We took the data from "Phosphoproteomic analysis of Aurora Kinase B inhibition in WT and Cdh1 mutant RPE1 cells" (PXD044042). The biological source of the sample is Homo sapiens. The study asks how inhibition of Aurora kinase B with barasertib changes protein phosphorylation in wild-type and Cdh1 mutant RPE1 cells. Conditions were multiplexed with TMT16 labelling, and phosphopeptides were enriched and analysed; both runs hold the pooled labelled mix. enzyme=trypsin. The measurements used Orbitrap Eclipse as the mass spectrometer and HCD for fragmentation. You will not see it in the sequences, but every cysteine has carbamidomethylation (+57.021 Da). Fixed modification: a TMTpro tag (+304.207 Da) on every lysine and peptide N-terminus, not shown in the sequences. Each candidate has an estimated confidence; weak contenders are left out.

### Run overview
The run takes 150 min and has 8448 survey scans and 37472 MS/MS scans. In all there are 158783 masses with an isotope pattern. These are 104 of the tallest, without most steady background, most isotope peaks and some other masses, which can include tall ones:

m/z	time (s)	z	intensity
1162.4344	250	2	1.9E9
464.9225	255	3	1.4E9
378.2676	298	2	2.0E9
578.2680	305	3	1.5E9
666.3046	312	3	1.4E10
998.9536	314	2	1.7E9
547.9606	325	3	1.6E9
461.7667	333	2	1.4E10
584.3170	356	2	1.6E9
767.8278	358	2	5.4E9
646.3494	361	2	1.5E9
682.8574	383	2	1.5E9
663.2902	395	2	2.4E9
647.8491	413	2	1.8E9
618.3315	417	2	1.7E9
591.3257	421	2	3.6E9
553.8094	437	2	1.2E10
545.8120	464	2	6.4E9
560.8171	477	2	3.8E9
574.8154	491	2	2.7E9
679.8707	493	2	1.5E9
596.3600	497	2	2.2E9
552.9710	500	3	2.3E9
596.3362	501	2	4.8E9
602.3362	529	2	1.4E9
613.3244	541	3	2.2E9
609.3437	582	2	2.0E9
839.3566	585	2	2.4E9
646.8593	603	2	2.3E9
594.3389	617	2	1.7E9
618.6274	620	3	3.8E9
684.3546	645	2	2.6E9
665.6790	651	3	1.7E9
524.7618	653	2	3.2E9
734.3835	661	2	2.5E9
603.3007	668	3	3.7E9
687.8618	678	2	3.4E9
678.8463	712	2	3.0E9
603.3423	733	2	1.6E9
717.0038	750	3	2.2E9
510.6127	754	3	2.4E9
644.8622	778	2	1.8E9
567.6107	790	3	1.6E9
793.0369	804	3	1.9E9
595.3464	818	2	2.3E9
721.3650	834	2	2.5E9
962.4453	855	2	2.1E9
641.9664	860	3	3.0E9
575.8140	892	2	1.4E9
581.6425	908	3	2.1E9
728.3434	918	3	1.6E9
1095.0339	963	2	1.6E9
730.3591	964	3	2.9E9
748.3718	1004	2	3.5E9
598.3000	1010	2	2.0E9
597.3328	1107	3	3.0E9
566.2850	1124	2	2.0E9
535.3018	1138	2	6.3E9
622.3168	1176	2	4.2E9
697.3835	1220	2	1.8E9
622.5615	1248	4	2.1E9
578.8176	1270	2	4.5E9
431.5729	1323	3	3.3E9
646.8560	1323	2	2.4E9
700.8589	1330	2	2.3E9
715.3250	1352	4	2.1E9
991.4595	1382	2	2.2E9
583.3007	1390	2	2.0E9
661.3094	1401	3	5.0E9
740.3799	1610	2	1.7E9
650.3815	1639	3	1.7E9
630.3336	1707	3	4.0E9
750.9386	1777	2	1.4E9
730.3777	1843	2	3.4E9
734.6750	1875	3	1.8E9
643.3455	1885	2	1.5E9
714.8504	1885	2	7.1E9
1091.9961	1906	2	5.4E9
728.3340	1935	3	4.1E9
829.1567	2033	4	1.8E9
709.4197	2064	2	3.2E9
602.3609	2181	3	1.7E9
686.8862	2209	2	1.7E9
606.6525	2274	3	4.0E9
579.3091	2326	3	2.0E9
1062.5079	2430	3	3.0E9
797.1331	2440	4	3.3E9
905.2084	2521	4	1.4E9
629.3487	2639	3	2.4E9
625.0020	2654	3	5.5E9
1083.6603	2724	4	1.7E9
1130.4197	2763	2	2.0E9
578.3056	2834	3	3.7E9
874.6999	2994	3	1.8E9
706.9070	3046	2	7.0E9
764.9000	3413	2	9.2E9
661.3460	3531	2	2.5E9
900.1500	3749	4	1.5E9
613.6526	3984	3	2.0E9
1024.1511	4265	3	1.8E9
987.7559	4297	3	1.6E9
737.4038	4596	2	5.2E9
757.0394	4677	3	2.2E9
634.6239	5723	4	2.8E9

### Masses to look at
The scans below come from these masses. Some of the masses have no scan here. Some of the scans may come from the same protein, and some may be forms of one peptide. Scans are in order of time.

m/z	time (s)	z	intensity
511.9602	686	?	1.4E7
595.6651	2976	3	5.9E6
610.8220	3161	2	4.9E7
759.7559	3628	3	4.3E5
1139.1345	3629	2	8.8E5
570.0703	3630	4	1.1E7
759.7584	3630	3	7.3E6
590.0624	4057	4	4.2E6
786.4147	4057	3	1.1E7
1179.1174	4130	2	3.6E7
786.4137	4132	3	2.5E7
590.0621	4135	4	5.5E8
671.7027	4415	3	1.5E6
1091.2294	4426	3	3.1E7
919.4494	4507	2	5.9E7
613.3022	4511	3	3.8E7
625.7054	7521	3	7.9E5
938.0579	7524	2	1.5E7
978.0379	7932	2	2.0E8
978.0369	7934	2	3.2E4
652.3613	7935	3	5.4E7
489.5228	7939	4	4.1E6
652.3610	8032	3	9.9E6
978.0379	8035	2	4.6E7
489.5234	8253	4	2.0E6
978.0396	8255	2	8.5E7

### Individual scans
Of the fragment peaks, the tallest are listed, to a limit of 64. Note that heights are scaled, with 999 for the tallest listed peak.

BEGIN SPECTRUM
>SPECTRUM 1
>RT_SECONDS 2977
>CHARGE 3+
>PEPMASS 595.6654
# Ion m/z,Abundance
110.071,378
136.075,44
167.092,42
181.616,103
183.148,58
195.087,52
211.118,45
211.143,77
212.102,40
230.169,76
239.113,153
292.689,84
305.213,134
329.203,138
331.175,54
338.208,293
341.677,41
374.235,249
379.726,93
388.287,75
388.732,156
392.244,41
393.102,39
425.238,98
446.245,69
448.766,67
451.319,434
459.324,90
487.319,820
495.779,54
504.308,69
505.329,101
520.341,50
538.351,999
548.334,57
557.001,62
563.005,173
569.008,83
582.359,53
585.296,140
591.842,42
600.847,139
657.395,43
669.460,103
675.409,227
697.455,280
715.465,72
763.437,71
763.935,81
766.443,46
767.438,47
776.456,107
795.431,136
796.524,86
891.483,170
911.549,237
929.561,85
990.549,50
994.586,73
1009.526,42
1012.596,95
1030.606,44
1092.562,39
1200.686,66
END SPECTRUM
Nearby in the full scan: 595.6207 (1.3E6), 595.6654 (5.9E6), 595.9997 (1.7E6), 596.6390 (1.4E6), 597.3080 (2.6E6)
Matched peaks: 110.07 = imm(H), 183.15 = LP-CO internal, 211.12 = TH-CO internal, 211.14 = LP internal, 239.11 = TH internal, 305.21 = tag ion, 329.20 = y3-H2O^2+, 338.21 = y3^2+, 379.73 = y4-H2O^2+, 388.73 = y4^2+, 425.24 = PLVD internal, 446.25 = y5^2+, 451.32 = y1, 487.32 = b2-H3PO4, 495.78 = y6^2+, 520.34 = y2-H2O, 538.35 = y2, 563.01 = precursor-H3PO4^3+, 585.30 = b2, 591.84 = y8-H2O^2+, 600.85 = y8^2+, 657.40 = y9^2+, 675.41 = y3, 697.46 = b4-H3PO4, 767.44 = a4, 776.46 = y4, 795.43 = b4, 796.52 = b5-H3PO4, 891.48 = y5, 911.55 = b6-H3PO4, 990.55 = y6, 1009.53 = b6, 1012.60 = b7-H3PO4, 1092.56 = b7-H2O, 1200.69 = y8
Peptide candidates:
- S(ph)LPLVDTHSK, near certain, 99%

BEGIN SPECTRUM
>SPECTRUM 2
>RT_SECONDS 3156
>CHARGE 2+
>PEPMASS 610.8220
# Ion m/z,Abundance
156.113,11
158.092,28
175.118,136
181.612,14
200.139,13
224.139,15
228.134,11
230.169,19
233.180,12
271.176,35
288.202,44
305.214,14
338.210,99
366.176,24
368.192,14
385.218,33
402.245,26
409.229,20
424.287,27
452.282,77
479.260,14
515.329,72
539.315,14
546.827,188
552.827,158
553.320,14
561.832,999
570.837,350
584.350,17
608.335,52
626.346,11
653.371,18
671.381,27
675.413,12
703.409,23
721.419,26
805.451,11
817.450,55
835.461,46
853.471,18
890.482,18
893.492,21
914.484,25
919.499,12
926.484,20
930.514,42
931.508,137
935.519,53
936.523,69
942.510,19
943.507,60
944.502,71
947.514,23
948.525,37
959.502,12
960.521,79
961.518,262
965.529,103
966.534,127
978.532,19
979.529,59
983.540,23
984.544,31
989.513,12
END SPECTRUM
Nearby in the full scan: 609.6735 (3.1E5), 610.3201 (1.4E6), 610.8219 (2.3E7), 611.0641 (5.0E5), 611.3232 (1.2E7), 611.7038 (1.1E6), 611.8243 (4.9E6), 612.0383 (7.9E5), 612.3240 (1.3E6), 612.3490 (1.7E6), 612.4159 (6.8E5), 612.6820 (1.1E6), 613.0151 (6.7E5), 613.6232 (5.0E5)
Matched peaks: 158.09 = y1-NH3, 175.12 = y1, 200.14 = LN-CO internal, 228.13 = LN internal, 271.18 = y2-NH3, 288.20 = y2, 305.21 = tag ion, 385.22 = y3-NH3, 402.25 = y3, 424.29 = a1, 452.28 = b1, 515.33 = y4, 539.32 = b2, 561.83 = precursor-H3PO4^2+, 584.35 = y5-H3PO4, 608.34 = b3-H3PO4, 671.38 = y6-H3PO4, 721.42 = b4-H3PO4, 835.46 = b5-H3PO4
Peptide candidates:
- FSS(ph)LNLR, near certain, 98%

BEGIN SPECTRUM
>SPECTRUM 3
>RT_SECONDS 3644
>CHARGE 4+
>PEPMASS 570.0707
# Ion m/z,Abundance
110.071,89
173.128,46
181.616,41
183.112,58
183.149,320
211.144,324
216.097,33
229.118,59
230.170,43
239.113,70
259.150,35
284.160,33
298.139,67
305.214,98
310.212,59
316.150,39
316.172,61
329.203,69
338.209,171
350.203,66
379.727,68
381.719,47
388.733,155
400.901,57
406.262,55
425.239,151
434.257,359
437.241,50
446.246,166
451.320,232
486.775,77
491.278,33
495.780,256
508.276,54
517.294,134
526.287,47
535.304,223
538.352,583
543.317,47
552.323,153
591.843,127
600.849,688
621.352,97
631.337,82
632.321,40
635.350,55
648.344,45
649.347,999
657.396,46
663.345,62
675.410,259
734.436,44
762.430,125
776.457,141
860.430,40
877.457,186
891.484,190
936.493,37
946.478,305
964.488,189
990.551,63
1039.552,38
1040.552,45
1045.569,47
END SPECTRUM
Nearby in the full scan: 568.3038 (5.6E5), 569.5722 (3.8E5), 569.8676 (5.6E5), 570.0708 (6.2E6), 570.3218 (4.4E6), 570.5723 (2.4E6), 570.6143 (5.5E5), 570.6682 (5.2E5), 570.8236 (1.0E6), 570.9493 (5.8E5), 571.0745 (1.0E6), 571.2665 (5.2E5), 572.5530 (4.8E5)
Compared with scan 1, this peptide measures about 492.28 Da heavier. Recurring here: scan 1's y4, y4^2+, y5, y5^2+, y6, y6^2+, y8^2+ and y9^2+.
Matched peaks: 110.07 = imm(H), 183.15 = LP-CO internal, 211.14 = LP internal, 216.10 = TN internal, 229.12 = LD internal, 239.11 = TH internal, 298.14 = LDS-H2O internal, 305.21 = tag ion, 310.21 = PLV internal, 316.15 = LDS internal, 329.20 = y3-H2O^2+, 338.21 = y3^2+, 379.73 = y4-H2O^2+, 388.73 = y4^2+, 400.90 = y8^3+, 406.26 = a1, 425.24 = PLVD internal, 434.26 = b1, 437.24 = y5-H2O^2+, 446.25 = y5^2+, 451.32 = y1, 486.78 = y6-H2O^2+, 495.78 = y6^2+, 517.29 = b2-H2O, 526.29 = PLVDT internal, 535.30 = b2, 538.35 = y2, 543.32 = y7-H2O^2+, 552.32 = y7^2+, 591.84 = y8-H2O^2+, 600.85 = y8^2+, 621.35 = a3, 631.34 = b3-H2O, 632.32 = b3-NH3, 649.35 = b3, 657.40 = y9^2+, 663.35 = PLVDTH internal, 675.41 = y3, 734.44 = a4, 762.43 = b4, 776.46 = y4, 860.43 = b5-NH3, 877.46 = b5, 891.48 = y5, 936.49 = a6, 946.48 = b6-H2O, 964.49 = b6, 990.55 = y6
Peptide candidates:
- ETNLDSLPLVDTHSK, near certain, 99%

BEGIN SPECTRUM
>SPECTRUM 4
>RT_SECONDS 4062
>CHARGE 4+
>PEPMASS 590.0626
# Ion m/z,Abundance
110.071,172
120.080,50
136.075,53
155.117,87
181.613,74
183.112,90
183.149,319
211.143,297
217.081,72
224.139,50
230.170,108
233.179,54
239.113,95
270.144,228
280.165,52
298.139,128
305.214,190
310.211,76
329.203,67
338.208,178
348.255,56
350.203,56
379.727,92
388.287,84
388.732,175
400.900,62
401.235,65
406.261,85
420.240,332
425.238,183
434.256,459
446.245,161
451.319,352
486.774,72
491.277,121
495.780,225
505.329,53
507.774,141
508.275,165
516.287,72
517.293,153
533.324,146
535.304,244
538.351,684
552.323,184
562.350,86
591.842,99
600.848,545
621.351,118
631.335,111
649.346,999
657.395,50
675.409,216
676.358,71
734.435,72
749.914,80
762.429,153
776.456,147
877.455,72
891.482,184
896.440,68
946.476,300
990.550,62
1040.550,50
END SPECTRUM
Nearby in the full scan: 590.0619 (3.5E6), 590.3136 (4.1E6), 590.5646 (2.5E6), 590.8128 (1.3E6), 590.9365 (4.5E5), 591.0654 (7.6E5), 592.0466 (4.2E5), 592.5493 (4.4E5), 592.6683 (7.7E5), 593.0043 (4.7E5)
Relative to scan 3, this peptide measures about 79.97 Da heavier. The peaks in common include scan 3's y5, y5^2+, y6, y6^2+, y7^2+, y8^2+, y8^3+ and y9^2+.
Matched peaks: 110.07 = imm(H), 183.15 = LP-CO internal, 211.14 = LP internal, 217.08 = DT internal, 239.11 = TH internal, 305.21 = tag ion, 310.21 = PLV internal, 329.20 = y3-H2O^2+, 338.21 = y3^2+, 379.73 = y4-H2O^2+, 388.73 = y4^2+, 400.90 = y8^3+, 401.24 = y8^3+ isotope, 406.26 = a1, 425.24 = PLVD internal, 434.26 = b1, 446.25 = y5^2+, 451.32 = y1, 486.77 = y6-H2O^2+, 495.78 = y6^2+, 517.29 = b2-H2O, 535.30 = b2, 538.35 = y2, 552.32 = y7^2+, 591.84 = y8-H2O^2+, 600.85 = y8^2+, 621.35 = a3, 631.34 = b3-H2O, 649.35 = b3, 657.40 = y9^2+, 675.41 = y3, 734.44 = a4, 762.43 = b4, 776.46 = y4, 877.46 = b5, 891.48 = y5, 946.48 = b6-H3PO4, 990.55 = y6
Peptide candidates:
- ETNLDS(ph)LPLVDTHSK, near certain, 99%

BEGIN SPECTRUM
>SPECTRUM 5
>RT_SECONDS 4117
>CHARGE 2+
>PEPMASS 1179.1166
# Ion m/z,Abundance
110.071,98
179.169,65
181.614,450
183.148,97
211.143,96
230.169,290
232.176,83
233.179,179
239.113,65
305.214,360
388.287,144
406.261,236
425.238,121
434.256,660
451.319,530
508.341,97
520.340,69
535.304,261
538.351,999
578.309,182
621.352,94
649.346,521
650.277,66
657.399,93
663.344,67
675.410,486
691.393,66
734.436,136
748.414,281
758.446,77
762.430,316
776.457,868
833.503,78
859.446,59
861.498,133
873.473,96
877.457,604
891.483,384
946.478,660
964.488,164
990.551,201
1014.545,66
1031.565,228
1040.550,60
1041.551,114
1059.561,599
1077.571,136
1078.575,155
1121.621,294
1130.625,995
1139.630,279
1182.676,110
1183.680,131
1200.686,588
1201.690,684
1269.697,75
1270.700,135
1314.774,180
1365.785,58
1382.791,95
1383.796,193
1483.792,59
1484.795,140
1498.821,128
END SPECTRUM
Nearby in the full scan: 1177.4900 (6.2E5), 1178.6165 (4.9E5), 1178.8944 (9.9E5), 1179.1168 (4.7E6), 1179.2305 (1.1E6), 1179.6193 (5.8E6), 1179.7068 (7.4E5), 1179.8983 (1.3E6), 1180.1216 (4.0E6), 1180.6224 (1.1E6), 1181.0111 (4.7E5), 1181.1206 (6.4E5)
The same neutral mass as scan 4, at another charge. Shared peaks include scan 4's b4, b5, y1, y2, y3, y4, y5 and y6.
Matched peaks: 110.07 = imm(H), 183.15 = LP-CO internal, 211.14 = LP internal, 239.11 = TH internal, 305.21 = tag ion, 406.26 = a1, 425.24 = PLVD internal, 434.26 = b1, 451.32 = y1, 520.34 = y2-H2O, 535.30 = b2, 538.35 = y2, 621.35 = a3, 649.35 = b3, 657.40 = y3-H2O, 663.34 = PLVDTH internal, 675.41 = y3, 734.44 = a4, 758.45 = y4-H2O, 762.43 = b4, 776.46 = y4, 859.45 = b5-H2O, 873.47 = y5-H2O, 877.46 = b5, 891.48 = y5, 946.48 = b6-H3PO4, 990.55 = y6, 1059.56 = b7-H3PO4, 1182.68 = y8-H2O, 1183.68 = y8-H2O isotope, 1200.69 = y8, 1201.69 = y8 isotope, 1269.70 = b9-H3PO4, 1382.79 = y10-H3PO4, 1483.79 = b11-H3PO4
Peptide candidates:
- ETNLDS(ph)LPLVDTHSK, near certain, 99%

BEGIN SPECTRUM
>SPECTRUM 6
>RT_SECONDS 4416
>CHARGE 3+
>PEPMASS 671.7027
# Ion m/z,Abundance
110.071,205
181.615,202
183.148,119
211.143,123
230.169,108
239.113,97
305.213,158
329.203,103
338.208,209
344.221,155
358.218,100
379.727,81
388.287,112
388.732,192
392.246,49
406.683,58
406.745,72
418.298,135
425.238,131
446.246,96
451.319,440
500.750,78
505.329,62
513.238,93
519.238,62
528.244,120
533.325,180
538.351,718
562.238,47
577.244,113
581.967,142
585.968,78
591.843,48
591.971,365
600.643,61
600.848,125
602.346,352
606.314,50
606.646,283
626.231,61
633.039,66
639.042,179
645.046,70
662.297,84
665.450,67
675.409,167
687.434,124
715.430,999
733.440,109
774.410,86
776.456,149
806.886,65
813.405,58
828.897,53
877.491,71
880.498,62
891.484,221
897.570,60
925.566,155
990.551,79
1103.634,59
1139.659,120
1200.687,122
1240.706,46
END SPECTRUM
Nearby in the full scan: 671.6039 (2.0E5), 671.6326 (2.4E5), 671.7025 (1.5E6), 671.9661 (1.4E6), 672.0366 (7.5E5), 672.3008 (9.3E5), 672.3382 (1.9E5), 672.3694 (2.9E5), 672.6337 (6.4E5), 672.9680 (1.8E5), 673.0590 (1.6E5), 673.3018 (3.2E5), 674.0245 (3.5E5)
Compared with scan 1, the neutral mass is about 228.11 Da heavier. Shared peaks include scan 1's y3^2+, y4, y4^2+, y5, y5^2+, y6, y8 and y8^2+. Moved by the same mass: scan 1's b2 to 813.41 (b4 here).
Matched peaks: 110.07 = imm(H), 183.15 = LP-CO internal, 211.14 = LP internal, 239.11 = TH internal, 305.21 = tag ion, 329.20 = y3-H2O^2+, 338.21 = y3^2+, 379.73 = y4-H2O^2+, 388.73 = y4^2+, 418.30 = b1, 425.24 = PLVD internal, 446.25 = y5^2+, 451.32 = y1, 505.33 = a2, 533.33 = b2, 538.35 = y2, 591.84 = y8-H2O^2+, 600.85 = y8^2+, 602.35 = b3-H3PO4, 639.04 = precursor-H3PO4^3+, 675.41 = y3, 715.43 = b4-H3PO4, 776.46 = y4, 813.41 = b4, 891.48 = y5, 925.57 = b6-H3PO4, 990.55 = y6, 1103.63 = y7, 1139.66 = b8-H3PO4, 1200.69 = y8, 1240.71 = b9-H3PO4
Peptide candidates:
- LDS(ph)LPLVDTHSK, near certain, 99%

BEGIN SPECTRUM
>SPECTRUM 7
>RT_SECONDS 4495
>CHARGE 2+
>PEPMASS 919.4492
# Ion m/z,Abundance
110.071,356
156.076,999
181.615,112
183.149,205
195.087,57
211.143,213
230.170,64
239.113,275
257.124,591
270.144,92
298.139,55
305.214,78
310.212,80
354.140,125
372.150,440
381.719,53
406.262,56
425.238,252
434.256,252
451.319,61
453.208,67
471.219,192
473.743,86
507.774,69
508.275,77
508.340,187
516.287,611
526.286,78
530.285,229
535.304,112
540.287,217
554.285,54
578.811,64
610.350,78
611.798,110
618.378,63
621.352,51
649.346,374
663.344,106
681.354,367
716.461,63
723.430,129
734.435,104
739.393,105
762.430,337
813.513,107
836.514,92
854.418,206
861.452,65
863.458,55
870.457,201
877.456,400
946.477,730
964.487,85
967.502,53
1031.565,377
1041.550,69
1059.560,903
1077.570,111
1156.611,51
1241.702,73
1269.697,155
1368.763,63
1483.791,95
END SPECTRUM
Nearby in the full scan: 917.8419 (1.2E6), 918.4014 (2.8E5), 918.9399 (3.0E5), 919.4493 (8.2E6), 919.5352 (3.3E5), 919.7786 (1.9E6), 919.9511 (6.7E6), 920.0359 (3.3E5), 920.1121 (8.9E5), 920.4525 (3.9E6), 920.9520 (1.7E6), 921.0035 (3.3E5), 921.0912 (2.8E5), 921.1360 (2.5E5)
Relative to scan 5, this peptide measures about 519.33 Da lighter. Recurring here: scan 5's b1, b2, b3, b4 and b5. Moved by the same mass: that scan's y3 to 156.08 (y1 here), y4 to 257.12 (y2 here), y5 to 372.15 (y3 here), y6 to 471.22 (y4 here), y8 to 681.35 (y6 here).
Matched peaks: 110.07 = imm(H), 156.08 = y1, 183.15 = LP-CO internal, 211.14 = LP internal, 239.11 = y2-H2O, 257.12 = y2, 305.21 = tag ion, 310.21 = PLV internal, 354.14 = y3-H2O, 372.15 = y3, 406.26 = a1, 425.24 = PLVD internal, 434.26 = b1, 453.21 = y4-H2O, 471.22 = y4, 526.29 = PLVDT internal, 535.30 = b2, 621.35 = a3, 649.35 = b3, 663.34 = y6-H2O, 681.35 = y6, 734.44 = a4, 762.43 = b4, 863.46 = y8-H3PO4, 870.46 = precursor-H3PO4^2+, 877.46 = b5, 946.48 = b6-H3PO4, 1059.56 = b7-H3PO4, 1156.61 = b8-H3PO4, 1269.70 = b9-H3PO4, 1368.76 = b10-H3PO4, 1483.79 = b11-H3PO4
Peptide candidates:
- ETNLDS(ph)LPLVDTH, near certain, 99%

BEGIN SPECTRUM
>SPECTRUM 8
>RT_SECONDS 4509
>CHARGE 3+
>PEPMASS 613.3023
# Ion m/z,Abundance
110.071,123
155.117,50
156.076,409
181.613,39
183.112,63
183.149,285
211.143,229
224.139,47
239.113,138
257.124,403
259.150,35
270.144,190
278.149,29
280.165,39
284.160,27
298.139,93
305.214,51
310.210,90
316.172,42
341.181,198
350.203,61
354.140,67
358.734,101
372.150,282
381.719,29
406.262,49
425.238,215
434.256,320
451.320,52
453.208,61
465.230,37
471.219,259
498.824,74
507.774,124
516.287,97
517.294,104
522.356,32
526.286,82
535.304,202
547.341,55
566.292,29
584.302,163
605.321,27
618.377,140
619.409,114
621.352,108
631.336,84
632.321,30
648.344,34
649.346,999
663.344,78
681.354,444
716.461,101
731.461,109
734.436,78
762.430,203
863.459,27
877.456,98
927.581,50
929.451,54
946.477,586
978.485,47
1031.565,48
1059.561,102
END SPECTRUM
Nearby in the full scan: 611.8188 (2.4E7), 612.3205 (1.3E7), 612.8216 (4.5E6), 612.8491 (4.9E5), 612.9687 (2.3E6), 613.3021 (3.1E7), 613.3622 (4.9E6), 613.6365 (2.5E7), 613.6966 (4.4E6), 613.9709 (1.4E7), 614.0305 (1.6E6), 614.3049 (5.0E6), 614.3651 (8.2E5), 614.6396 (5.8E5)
Same neutral mass as scan 7, at another charge and at about the same time. The peaks in common include that scan's b3, b4, b5, y1, y2, y3, y4 and y6.
Matched peaks: 110.07 = imm(H), 156.08 = y1, 183.15 = LP-CO internal, 211.14 = LP internal, 239.11 = y2-H2O, 257.12 = y2, 305.21 = tag ion, 310.21 = PLV internal, 341.18 = y6^2+, 354.14 = y3-H2O, 372.15 = y3, 406.26 = a1, 425.24 = PLVD internal, 434.26 = b1, 453.21 = y4-H2O, 471.22 = y4, 517.29 = b2-H2O, 526.29 = PLVDT internal, 535.30 = b2, 566.29 = y5-H2O, 584.30 = y5, 621.35 = a3, 631.34 = b3-H2O, 632.32 = b3-NH3, 649.35 = b3, 663.34 = y6-H2O, 681.35 = y6, 734.44 = a4, 762.43 = b4, 863.46 = y8-H3PO4, 877.46 = b5, 946.48 = b6-H3PO4, 978.49 = y9-H3PO4, 1059.56 = b7-H3PO4
Peptide candidates:
- ETNLDS(ph)LPLVDTH, near certain, 99%

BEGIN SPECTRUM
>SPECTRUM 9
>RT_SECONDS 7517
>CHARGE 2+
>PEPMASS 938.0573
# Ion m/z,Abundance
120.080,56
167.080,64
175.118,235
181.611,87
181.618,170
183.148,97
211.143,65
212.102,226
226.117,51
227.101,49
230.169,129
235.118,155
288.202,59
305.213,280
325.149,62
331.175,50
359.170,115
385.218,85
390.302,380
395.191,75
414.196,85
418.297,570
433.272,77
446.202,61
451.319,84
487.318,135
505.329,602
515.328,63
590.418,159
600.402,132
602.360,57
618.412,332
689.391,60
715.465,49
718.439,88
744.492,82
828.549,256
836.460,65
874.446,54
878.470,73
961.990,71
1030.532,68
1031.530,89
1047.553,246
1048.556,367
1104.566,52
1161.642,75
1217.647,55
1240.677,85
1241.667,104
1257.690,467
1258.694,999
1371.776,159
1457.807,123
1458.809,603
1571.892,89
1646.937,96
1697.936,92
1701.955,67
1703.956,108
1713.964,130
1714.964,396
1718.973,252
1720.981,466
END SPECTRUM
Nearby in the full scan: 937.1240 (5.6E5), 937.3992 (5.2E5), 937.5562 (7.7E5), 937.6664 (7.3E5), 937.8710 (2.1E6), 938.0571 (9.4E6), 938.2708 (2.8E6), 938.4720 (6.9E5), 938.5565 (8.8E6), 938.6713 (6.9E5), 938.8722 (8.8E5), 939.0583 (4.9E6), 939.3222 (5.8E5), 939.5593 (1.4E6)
Relative to scan 2, the neutral mass is about 654.47 Da heavier. Shared peaks include that scan's y1, y2 and y4.
Matched peaks: 120.08 = imm(F), 175.12 = y1, 288.20 = y2, 305.21 = tag ion, 359.17 = PNF internal, 385.22 = y3-NH3, 390.30 = a1, 418.30 = b1, 446.20 = PNFS internal, 487.32 = b2-H2O, 505.33 = b2, 515.33 = y4, 590.42 = a3, 600.40 = b3-H2O, 602.36 = y5, 618.41 = b3, 689.39 = y6, 715.47 = b4, 828.55 = b5, 836.46 = y7, 1030.53 = y9-NH3, 1047.55 = y9, 1257.69 = y11, 1457.81 = y13
Peptide candidates:
- ISLPLPNFSSLNLR, near certain, 99%

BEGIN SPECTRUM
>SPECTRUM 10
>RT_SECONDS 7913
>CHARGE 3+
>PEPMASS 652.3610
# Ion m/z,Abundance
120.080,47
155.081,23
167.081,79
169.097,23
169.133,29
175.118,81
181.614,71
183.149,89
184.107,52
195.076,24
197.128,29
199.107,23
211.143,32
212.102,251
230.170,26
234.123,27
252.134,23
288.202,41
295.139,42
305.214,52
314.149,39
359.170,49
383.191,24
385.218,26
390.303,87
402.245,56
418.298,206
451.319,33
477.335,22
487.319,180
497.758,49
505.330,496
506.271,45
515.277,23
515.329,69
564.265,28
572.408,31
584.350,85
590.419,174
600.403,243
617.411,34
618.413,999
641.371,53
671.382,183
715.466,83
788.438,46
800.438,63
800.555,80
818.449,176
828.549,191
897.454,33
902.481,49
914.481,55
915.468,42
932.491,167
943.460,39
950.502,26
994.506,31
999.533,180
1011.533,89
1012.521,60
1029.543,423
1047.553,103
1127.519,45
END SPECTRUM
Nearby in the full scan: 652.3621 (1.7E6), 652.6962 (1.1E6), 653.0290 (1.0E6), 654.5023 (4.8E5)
Against scan 9, the neutral mass is about 79.96 Da heavier. Recurring here: scan 9's b1, b2, b3, b4, b5, y1, y2 and y4. Moved by the same mass: that scan's y9 to 1127.52.
Matched peaks: 120.08 = imm(F), 175.12 = y1, 183.15 = LP-CO internal, 184.11 = PN-CO internal, 211.14 = LP internal, 212.10 = PN internal, 288.20 = y2, 305.21 = tag ion, 359.17 = PNF internal, 385.22 = y3-NH3, 390.30 = a1, 402.25 = y3, 418.30 = b1, 477.34 = a2, 487.32 = b2-H2O, 505.33 = b2, 515.28 = y9-H3PO4^2+, 515.33 = y4, 564.27 = y9^2+, 584.35 = y5-H3PO4, 590.42 = a3, 600.40 = b3-H2O, 618.41 = b3, 671.38 = y6-H3PO4, 715.47 = b4, 800.56 = a5, 818.45 = y7-H3PO4, 828.55 = b5, 932.49 = y8-H3PO4, 1029.54 = y9-H3PO4, 1127.52 = y9
Peptide candidates:
- ISLPLPNFSS(ph)LNLR, very likely, 90%
- ISLPLPNFS(ph)SLNLR, long shot, 10%

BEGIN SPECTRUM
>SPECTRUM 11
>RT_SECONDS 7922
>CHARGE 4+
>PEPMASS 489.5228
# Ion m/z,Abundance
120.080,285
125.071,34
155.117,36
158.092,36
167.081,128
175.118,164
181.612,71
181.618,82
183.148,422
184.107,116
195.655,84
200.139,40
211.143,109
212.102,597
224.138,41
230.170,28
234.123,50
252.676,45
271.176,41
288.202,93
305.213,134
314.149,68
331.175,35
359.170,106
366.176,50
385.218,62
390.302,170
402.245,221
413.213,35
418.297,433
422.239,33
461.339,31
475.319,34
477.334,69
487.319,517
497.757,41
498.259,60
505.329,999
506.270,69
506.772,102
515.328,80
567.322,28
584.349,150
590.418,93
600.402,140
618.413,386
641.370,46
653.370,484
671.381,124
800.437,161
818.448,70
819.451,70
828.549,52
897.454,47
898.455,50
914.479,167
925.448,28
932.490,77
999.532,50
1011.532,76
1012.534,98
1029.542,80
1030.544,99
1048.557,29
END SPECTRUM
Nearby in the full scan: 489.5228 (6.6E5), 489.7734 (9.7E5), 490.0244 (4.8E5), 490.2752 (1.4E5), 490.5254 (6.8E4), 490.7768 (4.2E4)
The same neutral mass as scan 10, in a different charge state and at about the same time. Recurring here: scan 10's b1, b2, b3, b5, y1, y2, y3 and y4.
Matched peaks: 120.08 = imm(F), 158.09 = y1-NH3, 175.12 = y1, 183.15 = LP-CO internal, 184.11 = PN-CO internal, 211.14 = LP internal, 212.10 = PN internal, 271.18 = y2-NH3, 288.20 = y2, 305.21 = tag ion, 359.17 = PNF internal, 385.22 = y3-NH3, 390.30 = a1, 402.25 = y3, 418.30 = b1, 422.24 = PLPN internal, 477.33 = a2, 487.32 = b2-H2O, 505.33 = b2, 515.33 = y4, 584.35 = y5-H3PO4, 590.42 = a3, 600.40 = b3-H2O, 618.41 = b3, 671.38 = y6-H3PO4, 818.45 = y7-H3PO4, 819.45 = y7-H3PO4 isotope, 828.55 = b5, 932.49 = y8-H3PO4, 1029.54 = y9-H3PO4, 1030.54 = y9-H3PO4 isotope
Peptide candidates:
- ISLPLPNFSS(ph)LNLR, very likely, 95%
- ISLPLPNFS(ph)SLNLR, long shot, 5%

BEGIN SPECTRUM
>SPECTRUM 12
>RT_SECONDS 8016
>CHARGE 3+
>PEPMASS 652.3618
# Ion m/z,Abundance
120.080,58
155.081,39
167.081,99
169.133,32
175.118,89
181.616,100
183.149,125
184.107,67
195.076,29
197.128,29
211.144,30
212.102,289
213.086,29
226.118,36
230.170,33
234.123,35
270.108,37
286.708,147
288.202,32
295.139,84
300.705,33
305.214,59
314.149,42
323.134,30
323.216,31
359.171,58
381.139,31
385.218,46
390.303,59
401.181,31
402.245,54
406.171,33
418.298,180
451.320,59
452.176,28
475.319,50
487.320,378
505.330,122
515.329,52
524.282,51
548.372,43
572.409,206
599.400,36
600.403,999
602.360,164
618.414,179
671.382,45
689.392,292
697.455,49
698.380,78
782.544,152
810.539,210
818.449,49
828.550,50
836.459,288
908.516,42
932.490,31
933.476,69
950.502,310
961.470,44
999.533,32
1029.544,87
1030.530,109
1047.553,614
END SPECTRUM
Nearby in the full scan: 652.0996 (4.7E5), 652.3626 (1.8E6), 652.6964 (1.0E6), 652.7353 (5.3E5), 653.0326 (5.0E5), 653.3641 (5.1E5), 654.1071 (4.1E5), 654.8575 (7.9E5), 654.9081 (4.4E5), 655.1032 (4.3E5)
The same neutral mass as scan 11, at another charge, but 2 min later. A modification may sit on another residue here, which would move the fragments between the two sites. Shared peaks include that scan's b1, y1, y2, y3 and y4.
Matched peaks: 120.08 = imm(F), 175.12 = y1, 183.15 = LP-CO internal, 184.11 = PN-CO internal, 211.14 = LP internal, 212.10 = PN internal, 288.20 = y2, 305.21 = tag ion, 359.17 = PNF internal, 385.22 = y3-NH3, 390.30 = a1, 402.25 = y3, 418.30 = b1, 487.32 = b2-H3PO4, 515.33 = y4, 524.28 = y9^2+, 600.40 = b3-H3PO4, 602.36 = y5, 671.38 = y6-H2O, 689.39 = y6, 697.46 = b4-H3PO4, 698.38 = b3, 810.54 = b5-H3PO4, 818.45 = y7-H2O, 836.46 = y7, 908.52 = b5, 932.49 = y8-H2O, 933.48 = y8-NH3, 950.50 = y8, 1029.54 = y9-H2O, 1030.53 = y9-NH3, 1047.55 = y9
Peptide candidates:
- IS(ph)LPLPNFSSLNLR, near certain, 99%

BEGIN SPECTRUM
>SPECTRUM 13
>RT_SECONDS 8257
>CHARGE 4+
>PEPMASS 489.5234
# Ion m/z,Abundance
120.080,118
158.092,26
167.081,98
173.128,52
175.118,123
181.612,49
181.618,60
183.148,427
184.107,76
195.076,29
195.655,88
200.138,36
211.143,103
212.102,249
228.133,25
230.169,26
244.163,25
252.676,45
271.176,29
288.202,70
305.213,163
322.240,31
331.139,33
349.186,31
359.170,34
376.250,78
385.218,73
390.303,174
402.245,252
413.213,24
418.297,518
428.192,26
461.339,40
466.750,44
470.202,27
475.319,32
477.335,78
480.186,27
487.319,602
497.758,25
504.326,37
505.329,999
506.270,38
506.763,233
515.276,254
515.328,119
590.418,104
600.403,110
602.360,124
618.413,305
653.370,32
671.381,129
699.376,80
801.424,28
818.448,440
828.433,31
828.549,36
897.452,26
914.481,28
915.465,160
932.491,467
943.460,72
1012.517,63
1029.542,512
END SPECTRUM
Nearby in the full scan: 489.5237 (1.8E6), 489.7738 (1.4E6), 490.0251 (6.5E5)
Same neutral mass as scan 12, in a different charge state, but 4 min later. A modification may sit on another residue here, which would move the fragments between the two sites. Recurring here: that scan's b1, y1, y2, y3, y4 and y5.
Matched peaks: 120.08 = imm(F), 158.09 = y1-NH3, 175.12 = y1, 183.15 = LP-CO internal, 184.11 = PN-CO internal, 200.14 = LN-CO internal, 211.14 = LP internal, 212.10 = PN internal, 228.13 = LN internal, 271.18 = y2-NH3, 288.20 = y2, 305.21 = tag ion, 359.17 = PNF internal, 385.22 = y3-NH3, 390.30 = a1, 402.25 = y3, 418.30 = b1, 466.75 = y8-H3PO4^2+, 477.34 = a2, 487.32 = b2-H2O, 505.33 = b2, 515.28 = y9-H3PO4^2+, 515.33 = y4, 590.42 = a3, 600.40 = b3-H2O, 602.36 = y5, 618.41 = b3, 671.38 = y6-H3PO4, 818.45 = y7-H3PO4, 828.55 = b5, 932.49 = y8-H3PO4, 1029.54 = y9-H3PO4
Peptide candidates:
- ISLPLPNFS(ph)SLNLR, near certain, 98%

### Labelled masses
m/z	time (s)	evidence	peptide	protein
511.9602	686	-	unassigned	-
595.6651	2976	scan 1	S(ph)LPLVDTHSK	VIM
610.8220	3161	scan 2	FSS(ph)LNLR	VIM
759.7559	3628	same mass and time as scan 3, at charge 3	ETNLDSLPLVDTHSK	VIM
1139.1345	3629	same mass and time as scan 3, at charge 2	ETNLDSLPLVDTHSK	VIM
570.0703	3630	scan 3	ETNLDSLPLVDTHSK	VIM
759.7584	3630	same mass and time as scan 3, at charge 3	ETNLDSLPLVDTHSK	VIM
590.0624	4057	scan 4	ETNLDS(ph)LPLVDTHSK	VIM
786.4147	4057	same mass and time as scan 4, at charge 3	ETNLDS(ph)LPLVDTHSK	VIM
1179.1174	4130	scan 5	ETNLDS(ph)LPLVDTHSK	VIM
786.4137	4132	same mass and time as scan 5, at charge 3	ETNLDS(ph)LPLVDTHSK	VIM
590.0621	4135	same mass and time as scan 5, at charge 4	ETNLDS(ph)LPLVDTHSK	VIM
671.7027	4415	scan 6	LDS(ph)LPLVDTHSK	VIM
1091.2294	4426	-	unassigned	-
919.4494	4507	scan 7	ETNLDS(ph)LPLVDTH	VIM
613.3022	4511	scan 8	ETNLDS(ph)LPLVDTH	VIM
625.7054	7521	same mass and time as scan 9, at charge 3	ISLPLPNFSSLNLR	VIM
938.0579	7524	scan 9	ISLPLPNFSSLNLR	VIM
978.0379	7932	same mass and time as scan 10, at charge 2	ISLPLPNFSS(ph)LNLR (site uncertain)	VIM
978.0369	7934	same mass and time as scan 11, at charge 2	ISLPLPNFSS(ph)LNLR (site uncertain)	VIM
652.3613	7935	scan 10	ISLPLPNFSS(ph)LNLR (site uncertain)	VIM
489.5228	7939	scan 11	ISLPLPNFSS(ph)LNLR (site uncertain)	VIM
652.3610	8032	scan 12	IS(ph)LPLPNFSSLNLR	VIM
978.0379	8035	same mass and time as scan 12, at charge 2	IS(ph)LPLPNFSSLNLR	VIM
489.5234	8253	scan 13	ISLPLPNFS(ph)SLNLR	VIM
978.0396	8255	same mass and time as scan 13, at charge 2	ISLPLPNFS(ph)SLNLR	VIM

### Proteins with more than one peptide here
- Scans 1, 2, 3, 4, 5, 6, 7, 8, 9, 10, 11, 12 and 13: 6 peptides of Vimentin (VIM, P08670). These scans cover residues 411-439 of its 466 residues.